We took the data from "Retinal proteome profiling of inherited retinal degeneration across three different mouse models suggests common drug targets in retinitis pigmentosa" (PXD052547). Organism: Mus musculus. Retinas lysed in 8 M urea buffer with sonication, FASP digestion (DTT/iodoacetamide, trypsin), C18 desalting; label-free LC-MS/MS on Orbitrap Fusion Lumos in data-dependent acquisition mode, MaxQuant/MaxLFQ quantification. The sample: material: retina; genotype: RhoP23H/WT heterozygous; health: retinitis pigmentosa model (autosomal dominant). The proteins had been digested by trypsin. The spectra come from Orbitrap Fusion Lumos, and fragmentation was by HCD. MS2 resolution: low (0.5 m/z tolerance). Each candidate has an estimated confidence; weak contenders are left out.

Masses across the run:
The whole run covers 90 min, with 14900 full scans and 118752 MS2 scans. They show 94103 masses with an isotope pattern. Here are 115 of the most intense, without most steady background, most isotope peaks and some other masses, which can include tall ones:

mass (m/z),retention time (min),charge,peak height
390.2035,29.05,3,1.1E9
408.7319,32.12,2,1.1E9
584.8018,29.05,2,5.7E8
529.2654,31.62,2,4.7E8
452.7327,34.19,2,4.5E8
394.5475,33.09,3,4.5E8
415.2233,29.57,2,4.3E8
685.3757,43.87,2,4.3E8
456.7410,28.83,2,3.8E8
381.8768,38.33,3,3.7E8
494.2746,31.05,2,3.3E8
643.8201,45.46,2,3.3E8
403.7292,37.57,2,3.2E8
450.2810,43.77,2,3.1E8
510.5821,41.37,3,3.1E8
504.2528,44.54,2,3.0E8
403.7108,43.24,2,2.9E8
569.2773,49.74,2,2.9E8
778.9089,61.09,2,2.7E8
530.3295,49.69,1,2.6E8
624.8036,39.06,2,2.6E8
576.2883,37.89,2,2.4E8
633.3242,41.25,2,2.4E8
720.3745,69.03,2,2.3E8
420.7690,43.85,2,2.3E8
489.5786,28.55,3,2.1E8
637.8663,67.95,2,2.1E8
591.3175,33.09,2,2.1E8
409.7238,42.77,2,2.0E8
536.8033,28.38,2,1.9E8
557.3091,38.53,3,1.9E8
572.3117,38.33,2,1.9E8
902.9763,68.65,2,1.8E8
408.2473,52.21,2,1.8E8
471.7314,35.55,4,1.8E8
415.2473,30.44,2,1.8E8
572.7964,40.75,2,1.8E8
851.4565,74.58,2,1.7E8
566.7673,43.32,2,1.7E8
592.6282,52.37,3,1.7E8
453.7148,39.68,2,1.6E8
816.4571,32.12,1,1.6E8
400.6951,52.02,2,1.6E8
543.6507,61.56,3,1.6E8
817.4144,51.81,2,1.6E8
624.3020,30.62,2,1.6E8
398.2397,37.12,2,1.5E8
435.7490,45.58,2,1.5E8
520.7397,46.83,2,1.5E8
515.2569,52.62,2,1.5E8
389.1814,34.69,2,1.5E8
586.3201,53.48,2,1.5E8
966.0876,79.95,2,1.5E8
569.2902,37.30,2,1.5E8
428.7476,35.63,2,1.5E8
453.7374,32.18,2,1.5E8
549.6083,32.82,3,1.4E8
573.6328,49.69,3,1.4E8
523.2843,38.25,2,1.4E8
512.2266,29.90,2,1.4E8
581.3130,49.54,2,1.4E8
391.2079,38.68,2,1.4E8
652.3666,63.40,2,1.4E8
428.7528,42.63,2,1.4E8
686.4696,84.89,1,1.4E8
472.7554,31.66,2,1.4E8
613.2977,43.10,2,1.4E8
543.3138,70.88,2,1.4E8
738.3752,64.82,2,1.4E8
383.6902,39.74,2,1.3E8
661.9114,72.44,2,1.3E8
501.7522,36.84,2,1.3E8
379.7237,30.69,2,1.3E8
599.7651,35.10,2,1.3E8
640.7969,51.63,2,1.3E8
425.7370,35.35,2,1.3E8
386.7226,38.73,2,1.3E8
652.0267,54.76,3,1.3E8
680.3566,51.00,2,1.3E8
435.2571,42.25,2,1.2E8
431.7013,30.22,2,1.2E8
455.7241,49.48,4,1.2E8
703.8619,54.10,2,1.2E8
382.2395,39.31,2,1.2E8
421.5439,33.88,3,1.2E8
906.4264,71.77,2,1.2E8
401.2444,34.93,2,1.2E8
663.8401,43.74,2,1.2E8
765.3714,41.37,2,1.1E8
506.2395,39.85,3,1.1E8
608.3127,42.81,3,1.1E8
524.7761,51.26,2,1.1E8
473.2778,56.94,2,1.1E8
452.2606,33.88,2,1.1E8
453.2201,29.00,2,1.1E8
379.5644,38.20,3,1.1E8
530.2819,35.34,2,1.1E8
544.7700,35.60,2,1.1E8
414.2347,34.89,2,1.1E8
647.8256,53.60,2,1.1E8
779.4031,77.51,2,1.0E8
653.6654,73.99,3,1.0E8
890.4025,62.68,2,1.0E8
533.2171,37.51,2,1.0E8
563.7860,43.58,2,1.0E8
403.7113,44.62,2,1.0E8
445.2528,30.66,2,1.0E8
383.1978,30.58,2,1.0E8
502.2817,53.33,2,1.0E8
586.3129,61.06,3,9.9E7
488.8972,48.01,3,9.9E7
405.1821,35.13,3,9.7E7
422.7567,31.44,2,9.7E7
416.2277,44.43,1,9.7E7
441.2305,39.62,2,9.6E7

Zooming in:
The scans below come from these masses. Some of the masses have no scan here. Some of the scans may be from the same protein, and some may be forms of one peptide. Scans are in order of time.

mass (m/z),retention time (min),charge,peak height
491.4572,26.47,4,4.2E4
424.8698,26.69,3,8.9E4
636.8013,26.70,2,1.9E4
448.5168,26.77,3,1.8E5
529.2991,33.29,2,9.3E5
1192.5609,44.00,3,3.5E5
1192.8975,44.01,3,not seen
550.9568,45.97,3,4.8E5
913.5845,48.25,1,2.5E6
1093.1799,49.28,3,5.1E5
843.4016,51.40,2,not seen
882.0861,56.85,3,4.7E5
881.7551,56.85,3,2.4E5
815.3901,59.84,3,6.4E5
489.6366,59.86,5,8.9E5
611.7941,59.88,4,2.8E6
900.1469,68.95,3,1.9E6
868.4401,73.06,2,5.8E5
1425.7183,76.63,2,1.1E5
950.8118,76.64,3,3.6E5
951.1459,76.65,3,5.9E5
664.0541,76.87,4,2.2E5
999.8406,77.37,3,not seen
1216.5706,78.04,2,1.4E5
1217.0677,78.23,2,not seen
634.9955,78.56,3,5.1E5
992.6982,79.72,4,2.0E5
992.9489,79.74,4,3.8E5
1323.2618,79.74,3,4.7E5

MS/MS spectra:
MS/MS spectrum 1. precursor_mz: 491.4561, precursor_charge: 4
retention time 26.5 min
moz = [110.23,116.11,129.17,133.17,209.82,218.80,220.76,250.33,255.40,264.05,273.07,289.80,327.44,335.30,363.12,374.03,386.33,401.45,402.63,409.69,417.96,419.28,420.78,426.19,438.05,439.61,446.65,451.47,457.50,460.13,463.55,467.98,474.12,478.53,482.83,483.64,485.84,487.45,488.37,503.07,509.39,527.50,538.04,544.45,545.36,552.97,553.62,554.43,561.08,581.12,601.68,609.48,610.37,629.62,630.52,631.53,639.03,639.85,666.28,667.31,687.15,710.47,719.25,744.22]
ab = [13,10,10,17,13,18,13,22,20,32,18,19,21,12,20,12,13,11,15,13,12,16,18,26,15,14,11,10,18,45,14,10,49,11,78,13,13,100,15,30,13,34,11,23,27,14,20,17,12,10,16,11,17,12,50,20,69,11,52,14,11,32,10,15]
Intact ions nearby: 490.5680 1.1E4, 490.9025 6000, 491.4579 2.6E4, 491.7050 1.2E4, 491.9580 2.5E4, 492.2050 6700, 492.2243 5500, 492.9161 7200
Peptide: HQC[Carbamidomethyl]TC[Carbamidomethyl]GNTNSHPEHAGR
ID confidence: 0.99
Assigned peaks: 264.05 is b4++, 426.19 is b3, 503.07 is y9++, 553.62 is y10++, 610.37 is y11++, 639.03 is y12++, 666.28 is y6, 667.31 is y6 M+1, 687.15 is b5, 744.22 is b6

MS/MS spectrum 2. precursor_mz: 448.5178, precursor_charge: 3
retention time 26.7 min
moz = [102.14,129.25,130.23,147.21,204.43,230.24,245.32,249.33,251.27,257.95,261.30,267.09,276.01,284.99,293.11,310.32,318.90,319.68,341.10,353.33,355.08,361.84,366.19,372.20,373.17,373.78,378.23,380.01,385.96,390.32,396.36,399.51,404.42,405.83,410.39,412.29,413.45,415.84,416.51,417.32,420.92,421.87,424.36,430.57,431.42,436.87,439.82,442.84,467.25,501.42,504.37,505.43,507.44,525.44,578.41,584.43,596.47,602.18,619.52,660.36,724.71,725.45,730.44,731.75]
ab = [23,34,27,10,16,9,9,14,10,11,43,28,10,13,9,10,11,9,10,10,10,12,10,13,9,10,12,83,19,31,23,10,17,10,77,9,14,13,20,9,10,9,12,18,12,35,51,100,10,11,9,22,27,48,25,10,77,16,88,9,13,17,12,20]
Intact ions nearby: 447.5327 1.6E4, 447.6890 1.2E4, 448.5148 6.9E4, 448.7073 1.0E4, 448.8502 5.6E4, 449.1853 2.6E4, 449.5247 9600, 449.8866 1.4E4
Peptide: EHEEAENN[Deamidated]EGGK
ID confidence: 0.75
Also possible: EHEEAEN[Deamidated]NEGGK (0.25)
Assigned peaks (top candidate): 102.14 is a1, 129.25 is y1-H2O, 147.21 is y1, 204.43 is y2, 249.33 is b2-H2O, 261.30 is y3, 310.32 is y6++, 390.32 is y4, 396.36 is b3, 410.39 is y8++, 442.84 is prec-H2O+++, 505.43 is y5, 525.44 is b4, 578.41 is b5-H2O, 596.47 is b5, 619.52 is y6, 725.45 is b6

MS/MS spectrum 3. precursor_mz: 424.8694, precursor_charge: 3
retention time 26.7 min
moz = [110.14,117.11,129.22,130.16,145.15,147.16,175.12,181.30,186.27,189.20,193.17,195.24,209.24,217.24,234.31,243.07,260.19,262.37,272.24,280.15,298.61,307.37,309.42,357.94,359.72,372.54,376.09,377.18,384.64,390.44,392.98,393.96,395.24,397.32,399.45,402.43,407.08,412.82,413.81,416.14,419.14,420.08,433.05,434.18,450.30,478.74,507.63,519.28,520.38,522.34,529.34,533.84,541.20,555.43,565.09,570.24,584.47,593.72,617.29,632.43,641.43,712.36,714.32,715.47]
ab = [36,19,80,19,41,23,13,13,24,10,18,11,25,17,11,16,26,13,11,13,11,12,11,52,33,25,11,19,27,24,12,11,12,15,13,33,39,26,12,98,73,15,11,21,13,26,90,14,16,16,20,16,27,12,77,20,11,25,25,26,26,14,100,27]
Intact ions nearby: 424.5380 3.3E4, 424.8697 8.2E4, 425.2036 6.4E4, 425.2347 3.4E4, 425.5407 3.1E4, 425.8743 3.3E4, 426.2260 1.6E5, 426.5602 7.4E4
Peptide: SGN[Deamidated]GGGKPPSGSNR
ID confidence: 0.98
Assigned peaks: 117.11 is a2, 145.15 is b2, 175.12 is y1, 260.19 is b3, 280.15 is b7++, 357.94 is y7++, 376.09 is y3, 377.18 is b9++ or y12+++, 419.14 is prec-H2O+++, 433.05 is y4, 450.30 is y9++, 478.74 is y10++, 507.63 is y11++, 520.38 is y5, 565.09 is y12++, 617.29 is y6, 714.32 is y7, 715.47 is y7 M+1

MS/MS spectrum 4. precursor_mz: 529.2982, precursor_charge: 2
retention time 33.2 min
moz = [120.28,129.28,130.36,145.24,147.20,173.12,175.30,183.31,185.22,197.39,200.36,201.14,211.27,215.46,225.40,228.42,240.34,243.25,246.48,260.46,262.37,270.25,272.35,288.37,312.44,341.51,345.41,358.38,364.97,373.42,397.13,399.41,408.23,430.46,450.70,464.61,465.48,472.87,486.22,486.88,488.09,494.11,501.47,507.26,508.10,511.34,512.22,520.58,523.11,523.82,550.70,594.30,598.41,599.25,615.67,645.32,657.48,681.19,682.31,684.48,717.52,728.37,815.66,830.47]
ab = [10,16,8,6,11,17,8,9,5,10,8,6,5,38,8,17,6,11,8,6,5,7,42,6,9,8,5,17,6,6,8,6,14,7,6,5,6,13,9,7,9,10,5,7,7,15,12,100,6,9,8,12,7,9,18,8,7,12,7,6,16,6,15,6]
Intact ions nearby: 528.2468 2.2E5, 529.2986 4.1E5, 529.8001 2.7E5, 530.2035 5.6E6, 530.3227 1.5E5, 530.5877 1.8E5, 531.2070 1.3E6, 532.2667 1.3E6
Peptide: ELSIEKPNK
ID confidence: 0.99
Assigned peaks: 129.28 is y1-H2O, 147.20 is y1, 215.46 is a2, 243.25 is b2, 312.44 is b3-H2O, 358.38 is y3, 364.97 is y6++, 486.22 is y4, 520.58 is prec-H2O++, 598.41 is y5-NH3, 615.67 is y5, 815.66 is y7

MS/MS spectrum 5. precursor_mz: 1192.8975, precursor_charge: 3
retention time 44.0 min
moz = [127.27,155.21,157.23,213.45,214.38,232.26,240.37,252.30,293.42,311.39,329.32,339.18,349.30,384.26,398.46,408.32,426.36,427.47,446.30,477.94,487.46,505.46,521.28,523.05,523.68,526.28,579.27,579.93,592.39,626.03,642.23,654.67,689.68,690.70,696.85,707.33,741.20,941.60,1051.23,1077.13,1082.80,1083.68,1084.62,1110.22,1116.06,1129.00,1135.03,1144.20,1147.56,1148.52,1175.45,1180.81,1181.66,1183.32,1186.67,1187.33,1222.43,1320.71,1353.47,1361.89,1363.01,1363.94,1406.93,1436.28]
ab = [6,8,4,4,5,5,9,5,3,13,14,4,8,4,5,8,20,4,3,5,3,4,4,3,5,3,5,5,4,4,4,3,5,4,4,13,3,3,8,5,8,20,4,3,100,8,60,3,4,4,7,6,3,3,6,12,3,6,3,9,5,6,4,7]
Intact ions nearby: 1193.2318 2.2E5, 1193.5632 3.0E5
Peptide: SSGPPPPSGSSGSEAAAGAAAPASQHPATGTGAVQTEAMK via the M+1 peak
ID confidence: 0.90
Assigned peaks: 157.23 is b2-H2O, 232.26 is b3, 329.32 is b4, 349.30 is y3, 408.32 is b5-H2O, 426.36 is b5, 427.47 is b5 M+1, 505.46 is b6-H2O, 579.27 is y5, 707.33 is y6 or b8, 941.60 is y19++, 1129.00 is y38-H2O+++ or y38-NH3+++, 1135.03 is y38+++, 1361.89 is y14, 1363.01 is y14 M+1

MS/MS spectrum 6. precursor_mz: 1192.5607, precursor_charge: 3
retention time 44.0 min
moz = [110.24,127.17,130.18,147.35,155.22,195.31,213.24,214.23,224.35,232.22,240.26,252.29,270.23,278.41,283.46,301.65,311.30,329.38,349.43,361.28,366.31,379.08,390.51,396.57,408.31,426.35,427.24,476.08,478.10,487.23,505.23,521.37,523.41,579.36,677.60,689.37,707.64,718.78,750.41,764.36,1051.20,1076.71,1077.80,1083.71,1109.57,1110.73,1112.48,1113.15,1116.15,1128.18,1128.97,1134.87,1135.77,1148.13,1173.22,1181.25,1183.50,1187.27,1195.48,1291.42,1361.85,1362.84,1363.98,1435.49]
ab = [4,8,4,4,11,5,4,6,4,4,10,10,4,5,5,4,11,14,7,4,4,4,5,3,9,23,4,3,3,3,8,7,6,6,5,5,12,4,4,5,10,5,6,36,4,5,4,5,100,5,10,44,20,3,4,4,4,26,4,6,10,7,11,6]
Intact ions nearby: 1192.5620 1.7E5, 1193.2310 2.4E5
Peptide: SSGPPPPSGSSGSEAAAGAAAPASQHPATGTGAVQTEAMK
ID confidence: 0.90
Assigned peaks: 110.24 is imm(H), 232.22 is b3, 278.41 is y2, 311.30 is b4-H2O, 329.38 is b4, 349.43 is y3, 408.31 is b5-H2O, 426.35 is b5, 427.24 is b5 M+1, 523.41 is b6, 579.36 is y5, 707.64 is y6, 1051.20 is y35+++, 1076.71 is y23++, 1112.48 is y24++, 1134.87 is y38+++, 1291.42 is y28++, 1361.85 is y14, 1362.84 is y14 M+1

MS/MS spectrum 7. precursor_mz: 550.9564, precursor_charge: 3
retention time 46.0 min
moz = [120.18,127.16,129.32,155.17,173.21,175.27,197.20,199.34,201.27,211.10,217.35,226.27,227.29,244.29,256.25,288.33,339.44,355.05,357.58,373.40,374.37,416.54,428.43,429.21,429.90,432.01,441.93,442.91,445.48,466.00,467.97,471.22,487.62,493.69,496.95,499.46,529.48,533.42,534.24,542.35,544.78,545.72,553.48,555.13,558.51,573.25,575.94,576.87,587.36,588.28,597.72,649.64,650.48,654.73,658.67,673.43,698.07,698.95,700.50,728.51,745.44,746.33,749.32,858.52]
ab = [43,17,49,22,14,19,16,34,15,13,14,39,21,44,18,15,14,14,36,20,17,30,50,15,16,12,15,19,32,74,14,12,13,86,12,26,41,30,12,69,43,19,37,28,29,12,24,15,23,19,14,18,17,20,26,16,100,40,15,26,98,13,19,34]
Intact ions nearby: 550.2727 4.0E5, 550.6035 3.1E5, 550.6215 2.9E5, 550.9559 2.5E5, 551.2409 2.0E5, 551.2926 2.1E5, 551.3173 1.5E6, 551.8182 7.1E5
Peptide: C[Carbamidomethyl]SSNTDKISISLLGR
ID confidence: 0.99
Assigned peaks: 173.21 is y3++, 175.27 is y1, 373.40 is y7++, 429.90 is y8++, 432.01 is b4-NH3, 493.69 is y9++, 745.44 is y7, 746.33 is y7 M+1, 858.52 is y8

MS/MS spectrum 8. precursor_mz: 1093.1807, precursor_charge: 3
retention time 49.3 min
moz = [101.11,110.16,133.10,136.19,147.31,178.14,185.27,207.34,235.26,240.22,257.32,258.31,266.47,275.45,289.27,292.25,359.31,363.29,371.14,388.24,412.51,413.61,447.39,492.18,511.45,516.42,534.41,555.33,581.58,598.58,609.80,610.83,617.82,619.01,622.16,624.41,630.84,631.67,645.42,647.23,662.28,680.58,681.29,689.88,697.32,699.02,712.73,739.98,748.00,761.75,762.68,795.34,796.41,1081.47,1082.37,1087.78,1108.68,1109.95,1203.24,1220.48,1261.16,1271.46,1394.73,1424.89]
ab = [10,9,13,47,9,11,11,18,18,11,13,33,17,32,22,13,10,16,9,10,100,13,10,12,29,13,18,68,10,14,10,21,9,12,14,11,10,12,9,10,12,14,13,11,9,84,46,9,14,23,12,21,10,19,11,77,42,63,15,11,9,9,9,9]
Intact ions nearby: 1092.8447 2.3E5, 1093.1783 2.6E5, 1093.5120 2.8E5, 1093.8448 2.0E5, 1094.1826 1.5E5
Peptide: AYQETSGHLESGYVISGTC[Carbamidomethyl]QPSEGNLVHQK via the M+1 peak
ID confidence: 0.55
Also possible: AYQETSGHLESGYVISGTC[Carbamidomethyl]QPSEGN[Deamidated]LVHQK (0.25); AYQETSGHLESGYVISGTC[Carbamidomethyl]Q[Deamidated]PSEGNLVHQK (0.05)
Assigned peaks (top candidate): 110.16 is imm(H), 136.19 is imm(Y), 147.31 is y1, 235.26 is b2, 257.32 is y2-H2O, 258.31 is y2-NH3, 275.45 is y2, 363.29 is b3, 412.51 is y3, 413.61 is y3 M+1, 492.18 is b4, 511.45 is y4, 619.01 is y17+++ or y11++, 624.41 is y5, 630.84 is b12++, 680.58 is b6, 699.02 is y12++, 712.73 is b13++, 795.34 is y7, 796.41 is y7 M+1, 1081.47 is y20++, 1108.68 is y10, 1261.16 is b24-H2O++

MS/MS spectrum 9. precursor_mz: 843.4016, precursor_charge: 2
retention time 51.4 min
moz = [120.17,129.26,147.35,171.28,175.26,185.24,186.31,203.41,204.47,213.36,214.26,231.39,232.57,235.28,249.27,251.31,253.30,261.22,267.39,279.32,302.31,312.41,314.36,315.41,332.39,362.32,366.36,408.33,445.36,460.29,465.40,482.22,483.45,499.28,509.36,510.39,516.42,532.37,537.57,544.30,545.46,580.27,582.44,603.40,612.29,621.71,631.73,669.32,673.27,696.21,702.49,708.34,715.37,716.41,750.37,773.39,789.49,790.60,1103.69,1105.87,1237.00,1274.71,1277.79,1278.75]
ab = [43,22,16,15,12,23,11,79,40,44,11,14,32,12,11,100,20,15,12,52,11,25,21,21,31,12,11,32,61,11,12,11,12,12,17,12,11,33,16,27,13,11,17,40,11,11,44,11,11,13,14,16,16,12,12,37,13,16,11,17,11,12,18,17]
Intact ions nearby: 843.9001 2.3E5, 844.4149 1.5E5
Peptide: FSSQSNVYGLAGGADGR
ID confidence: 0.95
Assigned peaks: 175.26 is y1, 235.28 is b2, 509.36 is a5, 532.37 is y6, 537.57 is b5, 603.40 is y7, 750.37 is b7, 773.39 is y9

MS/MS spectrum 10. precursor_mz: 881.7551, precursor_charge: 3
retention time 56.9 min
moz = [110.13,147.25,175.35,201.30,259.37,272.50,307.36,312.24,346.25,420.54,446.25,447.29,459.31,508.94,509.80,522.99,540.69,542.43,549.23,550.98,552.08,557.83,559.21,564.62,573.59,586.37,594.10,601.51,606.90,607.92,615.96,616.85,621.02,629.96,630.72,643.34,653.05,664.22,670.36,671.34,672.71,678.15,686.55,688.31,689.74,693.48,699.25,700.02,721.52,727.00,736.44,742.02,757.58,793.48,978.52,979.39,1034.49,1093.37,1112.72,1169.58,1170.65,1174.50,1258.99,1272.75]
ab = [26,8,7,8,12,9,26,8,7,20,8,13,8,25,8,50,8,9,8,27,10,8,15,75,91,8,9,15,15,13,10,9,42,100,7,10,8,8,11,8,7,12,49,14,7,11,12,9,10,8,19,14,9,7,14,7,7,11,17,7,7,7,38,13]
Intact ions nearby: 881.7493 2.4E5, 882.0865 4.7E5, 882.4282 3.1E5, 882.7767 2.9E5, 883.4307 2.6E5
Peptide: RC[Carbamidomethyl]EAFGWHTIIVDGHSVEELC[Carbamidomethyl]K
ID confidence: 0.99
Assigned peaks: 110.13 is imm(H), 147.25 is y1, 259.37 is b4++, 307.36 is y2, 420.54 is y3, 446.25 is b3, 522.99 is b8++, 564.62 is b9-H2O++, 573.59 is b9++, 629.96 is b10++, 686.55 is b11++, 721.52 is b6, 727.00 is b12-H2O++, 793.48 is b13++, 1112.72 is b19++, 1258.99 is b10, 1272.75 is y11

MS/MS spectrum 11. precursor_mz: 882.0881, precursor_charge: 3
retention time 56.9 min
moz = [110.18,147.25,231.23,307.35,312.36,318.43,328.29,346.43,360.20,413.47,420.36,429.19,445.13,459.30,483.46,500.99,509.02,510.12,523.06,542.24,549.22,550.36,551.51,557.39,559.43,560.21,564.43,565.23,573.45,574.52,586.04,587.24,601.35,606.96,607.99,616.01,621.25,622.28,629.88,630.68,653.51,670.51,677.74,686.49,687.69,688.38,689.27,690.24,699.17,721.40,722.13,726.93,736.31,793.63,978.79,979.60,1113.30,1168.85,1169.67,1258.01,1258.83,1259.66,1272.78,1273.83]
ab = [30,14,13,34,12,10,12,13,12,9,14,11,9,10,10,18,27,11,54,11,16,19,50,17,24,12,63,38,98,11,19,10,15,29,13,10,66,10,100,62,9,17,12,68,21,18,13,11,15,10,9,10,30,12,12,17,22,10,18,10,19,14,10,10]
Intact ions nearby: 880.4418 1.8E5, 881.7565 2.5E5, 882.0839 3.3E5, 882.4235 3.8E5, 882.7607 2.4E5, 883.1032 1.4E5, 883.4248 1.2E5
Peptide: RC[Carbamidomethyl]EAFGWHTIIVDGHSVEELC[Carbamidomethyl]K via the M+1 peak
ID confidence: 0.90
Assigned peaks: 110.18 is imm(H), 147.25 is y1, 307.35 is y2, 420.36 is y3, 429.19 is b3-NH3, 523.06 is b8++, 549.22 is y4, 573.45 is b9++, 629.88 is b10++, 686.49 is b11++, 699.17 is b18+++, 721.40 is b6, 726.93 is b12-H2O++, 793.63 is b13++, 1272.78 is y11, 1273.83 is y11 M+1

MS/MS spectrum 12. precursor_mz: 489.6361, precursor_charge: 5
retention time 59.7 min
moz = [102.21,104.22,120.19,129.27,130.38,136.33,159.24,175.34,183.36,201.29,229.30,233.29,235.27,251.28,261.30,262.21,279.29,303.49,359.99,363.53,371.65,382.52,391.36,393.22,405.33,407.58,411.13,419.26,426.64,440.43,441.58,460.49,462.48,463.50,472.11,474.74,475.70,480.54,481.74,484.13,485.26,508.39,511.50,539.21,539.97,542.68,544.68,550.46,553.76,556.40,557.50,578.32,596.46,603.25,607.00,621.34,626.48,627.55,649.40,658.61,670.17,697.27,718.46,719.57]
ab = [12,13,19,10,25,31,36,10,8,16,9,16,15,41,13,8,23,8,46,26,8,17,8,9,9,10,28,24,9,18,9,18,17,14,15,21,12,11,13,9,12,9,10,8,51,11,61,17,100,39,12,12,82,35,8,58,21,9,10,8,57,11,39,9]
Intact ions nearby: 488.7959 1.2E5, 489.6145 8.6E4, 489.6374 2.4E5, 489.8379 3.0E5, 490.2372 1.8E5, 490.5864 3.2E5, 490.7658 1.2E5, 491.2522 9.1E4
Peptide: YPGDHELLWEVEGVGHWHQR
ID confidence: 0.99
Assigned peaks: 159.24 is imm(W), 440.43 is y3, 556.40 is b9++, 603.25 is y10++, 626.48 is y4, 627.55 is y4 M+1, 670.17 is b11++

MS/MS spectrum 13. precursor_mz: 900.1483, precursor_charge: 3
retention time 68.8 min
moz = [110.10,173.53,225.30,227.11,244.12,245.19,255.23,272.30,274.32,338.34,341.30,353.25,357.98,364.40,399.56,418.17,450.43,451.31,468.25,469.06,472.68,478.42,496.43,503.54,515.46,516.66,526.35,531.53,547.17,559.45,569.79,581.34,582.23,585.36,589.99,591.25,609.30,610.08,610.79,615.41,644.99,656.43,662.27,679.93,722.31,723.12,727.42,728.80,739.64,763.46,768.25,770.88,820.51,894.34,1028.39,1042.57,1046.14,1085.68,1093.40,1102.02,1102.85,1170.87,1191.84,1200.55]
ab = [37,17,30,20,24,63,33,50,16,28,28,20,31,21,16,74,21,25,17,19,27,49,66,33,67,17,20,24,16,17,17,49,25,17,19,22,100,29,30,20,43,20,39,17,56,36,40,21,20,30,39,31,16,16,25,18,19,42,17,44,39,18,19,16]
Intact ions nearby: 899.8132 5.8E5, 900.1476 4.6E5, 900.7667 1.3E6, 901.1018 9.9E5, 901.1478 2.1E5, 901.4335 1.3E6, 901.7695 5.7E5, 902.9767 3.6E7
Peptide: DGVSHLIQSGGLGGLQHN[Deamidated]TVLVGWPR
ID confidence: 0.45
Also possible: DGVSHLIQSGGLGGLQHNTVLVGWPR via the M+1 peak (0.35); DGVSHLIQSGGLGGLQ[Deamidated]HNTVLVGWPR (0.05)
Assigned peaks (top candidate): 110.10 is imm(H), 244.12 is a3, 272.30 is y2, 341.30 is b4-H2O, 364.40 is y6++, 496.43 is b5, 515.46 is y4, 526.35 is b11++, 609.30 is b6, 722.31 is b7, 727.42 is y6, 739.64 is y13++, 768.25 is y14++, 894.34 is prec-H2O+++, 1042.57 is y9, 1102.02 is y21++, 1170.87 is y22++

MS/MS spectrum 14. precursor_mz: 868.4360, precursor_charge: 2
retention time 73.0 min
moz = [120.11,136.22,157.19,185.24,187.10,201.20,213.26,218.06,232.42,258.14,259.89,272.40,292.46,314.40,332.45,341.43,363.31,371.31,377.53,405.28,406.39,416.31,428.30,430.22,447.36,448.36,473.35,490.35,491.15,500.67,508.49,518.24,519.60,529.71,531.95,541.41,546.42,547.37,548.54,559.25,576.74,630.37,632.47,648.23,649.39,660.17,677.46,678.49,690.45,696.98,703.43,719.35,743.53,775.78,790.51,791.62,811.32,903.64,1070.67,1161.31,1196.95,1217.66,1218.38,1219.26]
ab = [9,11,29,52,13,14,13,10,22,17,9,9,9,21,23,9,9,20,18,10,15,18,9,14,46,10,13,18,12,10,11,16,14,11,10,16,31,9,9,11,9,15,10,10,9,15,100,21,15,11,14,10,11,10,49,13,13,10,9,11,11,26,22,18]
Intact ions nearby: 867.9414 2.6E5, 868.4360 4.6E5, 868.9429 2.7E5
Peptide: IAEGFGDAALIMVDNAK via the M+1 peak
ID confidence: 0.90
Assigned peaks: 120.11 is imm(F), 157.19 is a2, 185.24 is b2, 201.20 is y2-NH3, 314.40 is b3 or y3-H2O, 332.45 is y3, 371.31 is b4, 447.36 is y4, 448.36 is y4 M+1, 490.35 is a5, 518.24 is b5, 546.42 is y5, 677.46 is y6, 678.49 is y6 M+1, 690.45 is b7, 743.53 is b8-H2O, 790.51 is y7, 791.62 is y7 M+1, 903.64 is y8, 1217.66 is y12

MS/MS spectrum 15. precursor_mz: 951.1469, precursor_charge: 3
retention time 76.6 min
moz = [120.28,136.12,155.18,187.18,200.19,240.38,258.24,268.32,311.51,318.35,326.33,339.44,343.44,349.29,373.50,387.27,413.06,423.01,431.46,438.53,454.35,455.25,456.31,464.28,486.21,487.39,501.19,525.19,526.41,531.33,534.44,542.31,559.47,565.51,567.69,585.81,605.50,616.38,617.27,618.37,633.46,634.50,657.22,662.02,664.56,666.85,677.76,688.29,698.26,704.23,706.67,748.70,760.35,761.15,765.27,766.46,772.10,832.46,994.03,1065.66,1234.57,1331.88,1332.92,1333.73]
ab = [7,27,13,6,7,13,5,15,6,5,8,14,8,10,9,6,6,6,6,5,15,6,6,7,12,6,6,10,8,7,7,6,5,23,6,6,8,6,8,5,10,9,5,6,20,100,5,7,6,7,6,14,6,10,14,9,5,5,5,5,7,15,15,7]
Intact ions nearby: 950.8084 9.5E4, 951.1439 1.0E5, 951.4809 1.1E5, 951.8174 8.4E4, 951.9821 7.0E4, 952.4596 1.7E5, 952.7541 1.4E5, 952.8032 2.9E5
Peptide: VSGELFAQAPVEQYPGIAVETVTDSSR via the M+1 peak
ID confidence: 0.85
Assigned peaks: 120.28 is imm(F), 136.12 is imm(Y), 187.18 is b2, 349.29 is y3, 373.50 is b4, 464.28 is y4, 486.21 is b5, 565.51 is y5, 605.50 is a6, 633.46 is b6, 664.56 is y6, 765.27 is y7, 766.46 is y7 M+1, 832.46 is b8, 1331.88 is y13

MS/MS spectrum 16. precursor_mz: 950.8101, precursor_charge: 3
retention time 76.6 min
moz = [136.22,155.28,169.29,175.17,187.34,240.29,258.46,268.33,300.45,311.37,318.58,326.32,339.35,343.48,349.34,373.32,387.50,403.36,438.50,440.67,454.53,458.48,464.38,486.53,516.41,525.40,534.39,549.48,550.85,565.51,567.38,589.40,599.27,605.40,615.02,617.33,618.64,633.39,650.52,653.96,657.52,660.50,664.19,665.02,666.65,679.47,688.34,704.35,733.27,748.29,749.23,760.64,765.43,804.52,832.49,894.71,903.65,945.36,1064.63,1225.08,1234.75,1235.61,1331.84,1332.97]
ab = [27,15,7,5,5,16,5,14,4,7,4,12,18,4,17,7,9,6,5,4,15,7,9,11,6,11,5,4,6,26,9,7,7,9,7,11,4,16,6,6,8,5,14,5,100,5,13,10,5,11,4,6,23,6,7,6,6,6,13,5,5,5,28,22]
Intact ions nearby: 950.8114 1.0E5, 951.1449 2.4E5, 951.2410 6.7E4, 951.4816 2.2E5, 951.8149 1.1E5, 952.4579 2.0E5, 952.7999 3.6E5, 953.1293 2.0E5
Peptide: VSGELFAQAPVEQYPGIAVETVTDSSR
ID confidence: 0.99
Assigned peaks: 136.22 is imm(Y), 169.29 is b2-H2O, 187.34 is b2, 349.34 is y3, 373.32 is b4, 464.38 is y4, 486.53 is b5, 565.51 is y5, 589.40 is y11++, 605.40 is a6, 633.39 is b6, 657.52 is y13-H2O++, 664.19 is y6, 665.02 is y6 M+1, 666.65 is y13++, 704.35 is b7, 748.29 is y14++, 760.64 is b14++, 765.43 is y7, 804.52 is a8, 832.49 is b8, 903.65 is b9, 1064.63 is y10, 1234.75 is y12, 1235.61 is y12 M+1, 1331.84 is y13

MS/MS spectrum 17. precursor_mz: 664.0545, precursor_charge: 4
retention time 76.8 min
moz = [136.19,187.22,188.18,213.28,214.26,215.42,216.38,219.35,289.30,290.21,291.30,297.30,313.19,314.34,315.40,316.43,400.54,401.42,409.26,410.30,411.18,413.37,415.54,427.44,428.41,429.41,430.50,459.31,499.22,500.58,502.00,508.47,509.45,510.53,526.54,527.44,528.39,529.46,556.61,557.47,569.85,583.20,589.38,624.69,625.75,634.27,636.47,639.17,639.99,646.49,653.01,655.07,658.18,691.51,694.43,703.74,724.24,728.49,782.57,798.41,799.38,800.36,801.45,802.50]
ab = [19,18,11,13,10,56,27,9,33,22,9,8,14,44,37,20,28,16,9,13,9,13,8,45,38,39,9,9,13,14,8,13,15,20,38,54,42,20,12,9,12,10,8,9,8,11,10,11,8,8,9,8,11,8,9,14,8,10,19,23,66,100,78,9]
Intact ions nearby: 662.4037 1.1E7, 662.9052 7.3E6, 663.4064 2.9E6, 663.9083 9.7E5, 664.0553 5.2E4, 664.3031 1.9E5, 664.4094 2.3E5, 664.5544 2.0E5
Peptide: no peptide assigned

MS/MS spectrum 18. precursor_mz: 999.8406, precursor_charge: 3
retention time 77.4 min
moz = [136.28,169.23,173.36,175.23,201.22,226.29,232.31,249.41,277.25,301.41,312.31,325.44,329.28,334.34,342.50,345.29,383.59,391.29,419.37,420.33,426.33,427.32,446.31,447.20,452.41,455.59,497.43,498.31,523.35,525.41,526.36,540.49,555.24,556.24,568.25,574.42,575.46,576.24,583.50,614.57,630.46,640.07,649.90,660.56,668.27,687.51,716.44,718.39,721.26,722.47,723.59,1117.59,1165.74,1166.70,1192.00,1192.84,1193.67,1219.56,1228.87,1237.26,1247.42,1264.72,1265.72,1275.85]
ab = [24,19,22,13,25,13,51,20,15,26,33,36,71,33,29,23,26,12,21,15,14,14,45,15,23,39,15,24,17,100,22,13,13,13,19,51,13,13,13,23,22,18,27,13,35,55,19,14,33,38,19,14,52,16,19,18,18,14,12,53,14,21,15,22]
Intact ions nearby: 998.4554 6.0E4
Peptide: TVQPVPMGPDGLPVDASAVSNNYIQTLGR via the M+1 peak
ID confidence: 0.40
Also possible: TVQPVPMGPDGLPVDASAVSN[Deamidated]NYIQTLGR (0.10); TVQPVPMGPDGLPVDASAVSNN[Deamidated]YIQTLGR (0.05)
Assigned peaks (top candidate): 136.28 is imm(Y), 173.36 is y3++ or a2, 175.23 is y1, 201.22 is b2, 232.31 is y2, 329.28 is b3, 345.29 is y3, 426.33 is b4, 446.31 is y4, 447.20 is y4 M+1, 497.43 is a5, 525.41 is b5, 526.36 is b5 M+1, 574.42 is y5, 575.46 is y5 M+1, 583.50 is y10++, 687.51 is y6, 1165.74 is y10, 1166.70 is y10 M+1, 1264.72 is y11, 1265.72 is y11 M+1

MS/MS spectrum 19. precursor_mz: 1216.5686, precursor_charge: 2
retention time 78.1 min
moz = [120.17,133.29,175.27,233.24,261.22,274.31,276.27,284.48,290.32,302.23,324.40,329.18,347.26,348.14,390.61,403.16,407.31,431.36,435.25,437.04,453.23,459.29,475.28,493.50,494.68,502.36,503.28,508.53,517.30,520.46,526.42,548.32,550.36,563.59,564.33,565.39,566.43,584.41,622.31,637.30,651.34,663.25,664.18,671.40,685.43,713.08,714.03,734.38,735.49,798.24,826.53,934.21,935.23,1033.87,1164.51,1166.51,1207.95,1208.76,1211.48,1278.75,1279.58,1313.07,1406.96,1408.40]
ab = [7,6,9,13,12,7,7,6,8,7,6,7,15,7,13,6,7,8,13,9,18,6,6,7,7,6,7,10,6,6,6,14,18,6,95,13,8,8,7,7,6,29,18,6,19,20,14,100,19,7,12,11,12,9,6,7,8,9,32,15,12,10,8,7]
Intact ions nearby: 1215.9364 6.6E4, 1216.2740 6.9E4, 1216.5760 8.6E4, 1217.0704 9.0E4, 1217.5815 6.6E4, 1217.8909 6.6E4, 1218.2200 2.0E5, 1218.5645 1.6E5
Peptide: FIEC[Carbamidomethyl]YIAEQNMVSIAVGC[Carbamidomethyl]ATR
ID confidence: 0.99
Assigned peaks: 175.27 is y1, 233.24 is a2, 261.22 is b2, 276.27 is y2, 329.18 is y3-H2O, 347.26 is y3, 508.53 is y10-H2O++, 517.30 is y10++, 550.36 is b4, 564.33 is y5, 565.39 is y5 M+1, 663.25 is y6, 685.43 is a5, 713.08 is b5, 734.38 is y7, 735.49 is y7 M+1, 826.53 is b6, 1033.87 is y10, 1164.51 is y11, 1278.75 is y12, 1279.58 is y12 M+1

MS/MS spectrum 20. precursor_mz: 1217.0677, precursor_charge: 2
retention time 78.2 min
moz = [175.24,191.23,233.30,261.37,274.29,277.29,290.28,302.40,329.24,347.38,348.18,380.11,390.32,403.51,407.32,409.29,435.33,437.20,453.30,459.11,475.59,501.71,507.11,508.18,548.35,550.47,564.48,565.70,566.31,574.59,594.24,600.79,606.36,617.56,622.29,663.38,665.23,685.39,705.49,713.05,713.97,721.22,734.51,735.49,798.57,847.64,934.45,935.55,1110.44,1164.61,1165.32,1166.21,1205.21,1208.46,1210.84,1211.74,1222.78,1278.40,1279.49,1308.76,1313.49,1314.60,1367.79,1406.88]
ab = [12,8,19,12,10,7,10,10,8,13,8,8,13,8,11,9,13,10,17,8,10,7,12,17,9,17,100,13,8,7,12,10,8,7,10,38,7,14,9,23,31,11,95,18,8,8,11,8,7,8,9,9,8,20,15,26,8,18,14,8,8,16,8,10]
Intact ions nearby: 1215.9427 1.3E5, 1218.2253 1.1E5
Compared with scan 19, the neutral mass is about 1.00 Da heavier. The peaks in common include that scan's b2, b4, y1, y3, y5, y6, y7 and y11.
Peptide: FIEC[Carbamidomethyl]YIAEQN[Deamidated]MVSIAVGC[Carbamidomethyl]ATR
ID confidence: 0.60
Also possible: FIEC[Carbamidomethyl]YIAEQ[Deamidated]NMVSIAVGC[Carbamidomethyl]ATR (0.30)
Assigned peaks (top candidate): 175.24 is y1, 233.30 is a2, 261.37 is b2, 329.24 is y3-H2O, 347.38 is y3, 390.32 is b3, 507.11 is y4, 550.47 is b4, 564.48 is y5, 663.38 is y6, 685.39 is a5, 734.51 is y7, 735.49 is y7 M+1, 798.57 is a6, 847.64 is y8, 934.45 is y9, 935.55 is y9 M+1, 1164.61 is y11, 1208.46 is prec-H2O++

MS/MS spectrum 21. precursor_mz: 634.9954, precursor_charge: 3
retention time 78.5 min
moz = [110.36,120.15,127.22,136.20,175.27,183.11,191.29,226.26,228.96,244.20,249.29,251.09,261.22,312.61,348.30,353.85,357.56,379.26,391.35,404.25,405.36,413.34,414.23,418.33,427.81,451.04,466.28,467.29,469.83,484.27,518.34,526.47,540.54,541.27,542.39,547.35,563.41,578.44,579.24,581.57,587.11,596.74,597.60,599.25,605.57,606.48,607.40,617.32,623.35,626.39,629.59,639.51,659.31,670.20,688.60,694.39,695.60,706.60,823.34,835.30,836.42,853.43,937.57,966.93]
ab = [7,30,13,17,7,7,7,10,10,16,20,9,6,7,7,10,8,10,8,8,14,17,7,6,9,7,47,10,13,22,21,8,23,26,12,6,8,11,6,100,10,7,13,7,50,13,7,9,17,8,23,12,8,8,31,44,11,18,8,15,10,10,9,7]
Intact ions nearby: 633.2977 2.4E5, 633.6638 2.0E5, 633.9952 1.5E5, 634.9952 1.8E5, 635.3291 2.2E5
Peptide: unknown

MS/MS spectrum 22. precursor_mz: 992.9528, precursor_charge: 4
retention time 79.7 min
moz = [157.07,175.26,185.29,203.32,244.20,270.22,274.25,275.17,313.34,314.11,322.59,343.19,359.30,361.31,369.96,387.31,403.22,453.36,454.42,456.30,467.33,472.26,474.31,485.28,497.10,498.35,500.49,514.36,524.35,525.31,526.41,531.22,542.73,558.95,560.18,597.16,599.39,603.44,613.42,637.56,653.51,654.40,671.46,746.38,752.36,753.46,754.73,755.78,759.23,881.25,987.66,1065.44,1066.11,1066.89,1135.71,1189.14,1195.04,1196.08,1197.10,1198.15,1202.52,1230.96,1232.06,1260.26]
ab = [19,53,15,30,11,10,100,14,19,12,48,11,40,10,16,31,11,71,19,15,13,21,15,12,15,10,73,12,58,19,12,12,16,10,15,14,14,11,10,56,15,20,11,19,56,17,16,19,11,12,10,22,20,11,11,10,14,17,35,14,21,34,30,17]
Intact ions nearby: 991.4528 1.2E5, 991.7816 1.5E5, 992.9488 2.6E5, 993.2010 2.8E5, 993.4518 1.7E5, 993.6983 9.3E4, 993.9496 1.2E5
Peptide: MAAISESNINLC[Carbamidomethyl]GSHC[Carbamidomethyl]GVSIGEDGPSQMALEDLAMFR via the M+1 peak
ID confidence: 0.65
Also possible: MAAISESN[Deamidated]INLC[Carbamidomethyl]GSHC[Carbamidomethyl]GVSIGEDGPSQMALEDLAMFR (0.10); MAAISESNIN[Deamidated]LC[Carbamidomethyl]GSHC[Carbamidomethyl]GVSIGEDGPSQMALEDLAMFR (0.05)
Assigned peaks (top candidate): 175.26 is y1, 185.29 is b2-H2O, 203.32 is b2, 274.25 is b3, 322.59 is y2, 387.31 is b4, 453.36 is y3, 454.42 is y3 M+1, 456.30 is b5-H2O, 474.31 is b5, 524.35 is y4, 525.31 is y4 M+1, 603.44 is b6, 637.56 is y5, 752.36 is y6, 753.46 is y6 M+1, 1065.44 is y9, 1135.71 is b22-H2O++, 1202.52 is b23++, 1230.96 is b24++

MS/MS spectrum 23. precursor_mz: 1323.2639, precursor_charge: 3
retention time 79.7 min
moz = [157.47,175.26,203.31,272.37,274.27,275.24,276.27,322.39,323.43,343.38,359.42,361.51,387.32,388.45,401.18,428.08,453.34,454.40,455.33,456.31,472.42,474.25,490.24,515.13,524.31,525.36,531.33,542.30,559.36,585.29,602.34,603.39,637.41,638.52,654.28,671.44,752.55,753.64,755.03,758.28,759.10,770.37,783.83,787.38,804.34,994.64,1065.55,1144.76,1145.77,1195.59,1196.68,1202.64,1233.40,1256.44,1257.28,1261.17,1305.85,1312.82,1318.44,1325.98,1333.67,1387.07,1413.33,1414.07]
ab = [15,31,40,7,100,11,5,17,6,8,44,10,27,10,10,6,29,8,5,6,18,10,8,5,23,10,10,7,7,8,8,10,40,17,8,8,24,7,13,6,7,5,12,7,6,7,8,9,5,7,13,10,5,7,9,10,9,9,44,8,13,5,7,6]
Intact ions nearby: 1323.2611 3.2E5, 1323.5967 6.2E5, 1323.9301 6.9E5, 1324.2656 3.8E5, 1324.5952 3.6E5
Peptide: MAAISESNINLC[Carbamidomethyl]GSHC[Carbamidomethyl]GVSIGEDGPSQMALEDLAMFR
ID confidence: 0.99
Assigned peaks: 175.26 is y1, 203.31 is b2, 274.27 is b3, 322.39 is y2, 387.32 is b4, 453.34 is y3, 454.40 is y3 M+1, 456.31 is b5-H2O, 474.25 is b5, 524.31 is y4, 525.36 is y4 M+1, 585.29 is b6-H2O, 603.39 is b6, 637.41 is y5, 638.52 is y5 M+1, 752.55 is y6, 753.64 is y6 M+1, 755.03 is y13++, 783.83 is y14++, 787.38 is b8-NH3, 804.34 is b8, 994.64 is y8, 1065.55 is y9, 1144.76 is b11 or b22++, 1196.68 is y10, 1333.67 is a13

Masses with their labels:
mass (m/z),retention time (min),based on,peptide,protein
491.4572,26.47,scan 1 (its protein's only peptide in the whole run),HQC[Carbamidomethyl]TC[Carbamidomethyl]GNTNSHPEHAGR,Hdac4 (rests on one peptide)
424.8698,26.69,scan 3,SGN[Deamidated]GGGKPPSGSNR,Stag2
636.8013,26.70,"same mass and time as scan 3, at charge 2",SGN[Deamidated]GGGKPPSGSNR,Stag2
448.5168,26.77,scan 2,EHEEAENN[Deamidated]EGGK (site uncertain),Slc12a5
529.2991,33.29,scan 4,ELSIEKPNK,Map4
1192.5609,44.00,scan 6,SSGPPPPSGSSGSEAAAGAAAPASQHPATGTGAVQTEAMK,Caprin1
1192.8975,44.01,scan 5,SSGPPPPSGSSGSEAAAGAAAPASQHPATGTGAVQTEAMK via the M+1 peak,Caprin1
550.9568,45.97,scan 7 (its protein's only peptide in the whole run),C[Carbamidomethyl]SSNTDKISISLLGR,Bpifa2 (rests on one peptide)
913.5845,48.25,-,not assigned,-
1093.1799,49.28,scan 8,AYQETSGHLESGYVISGTC[Carbamidomethyl]QPSEGNLVHQK via the M+1 peak (modification uncertain),Map4
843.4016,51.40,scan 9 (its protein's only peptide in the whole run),FSSQSNVYGLAGGADGR,Kptn (rests on one peptide)
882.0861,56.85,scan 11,RC[Carbamidomethyl]EAFGWHTIIVDGHSVEELC[Carbamidomethyl]K via the M+1 peak,Tkt
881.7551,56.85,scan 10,RC[Carbamidomethyl]EAFGWHTIIVDGHSVEELC[Carbamidomethyl]K,Tkt
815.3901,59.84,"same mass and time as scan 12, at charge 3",YPGDHELLWEVEGVGHWHQR,Fam169a
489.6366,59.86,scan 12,YPGDHELLWEVEGVGHWHQR,Fam169a
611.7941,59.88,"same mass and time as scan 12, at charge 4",YPGDHELLWEVEGVGHWHQR,Fam169a
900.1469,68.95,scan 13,DGVSHLIQSGGLGGLQHN[Deamidated]TVLVGWPR (modification uncertain),Slc12a5
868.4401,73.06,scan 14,IAEGFGDAALIMVDNAK via the M+1 peak,Emc8
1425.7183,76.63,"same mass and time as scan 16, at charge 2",VSGELFAQAPVEQYPGIAVETVTDSSR,Necap1
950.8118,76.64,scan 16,VSGELFAQAPVEQYPGIAVETVTDSSR,Necap1
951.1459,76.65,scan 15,VSGELFAQAPVEQYPGIAVETVTDSSR via the M+1 peak,Necap1
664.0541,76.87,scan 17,not assigned,-
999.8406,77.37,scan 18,TVQPVPMGPDGLPVDASAVSNNYIQTLGR via the M+1 peak (only a guess),"Ctnnd1, if the peptide is right"
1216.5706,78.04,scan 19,FIEC[Carbamidomethyl]YIAEQNMVSIAVGC[Carbamidomethyl]ATR,Tkt
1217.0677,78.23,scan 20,FIEC[Carbamidomethyl]YIAEQN[Deamidated]MVSIAVGC[Carbamidomethyl]ATR (site uncertain),Tkt
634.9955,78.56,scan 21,not assigned,-
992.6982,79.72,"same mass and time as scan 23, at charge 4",MAAISESNINLC[Carbamidomethyl]GSHC[Carbamidomethyl]GVSIGEDGPSQMALEDLAMFR,Tkt
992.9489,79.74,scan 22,MAAISESNINLC[Carbamidomethyl]GSHC[Carbamidomethyl]GVSIGEDGPSQMALEDLAMFR via the M+1 peak (modification uncertain),Tkt
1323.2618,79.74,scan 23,MAAISESNINLC[Carbamidomethyl]GSHC[Carbamidomethyl]GVSIGEDGPSQMALEDLAMFR,Tkt

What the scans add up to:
- Scans 2 and 13: 2 peptides of Solute carrier family 12 member 5 (Slc12a5, Q91V14). These scans cover residues 100-111 and 775-800 of its 1138 residues.
- Scans 4 and 8: 2 peptides of Microtubule-associated protein (Map4, E9PZ43). These scans cover residues 91-129 of its 933 residues.
- Scans 10, 11, 19, 20, 22 and 23: 3 peptides of Transketolase (Tkt, P40142). These scans cover residues 205-226, 359-379 and 402-438 of its 623 residues.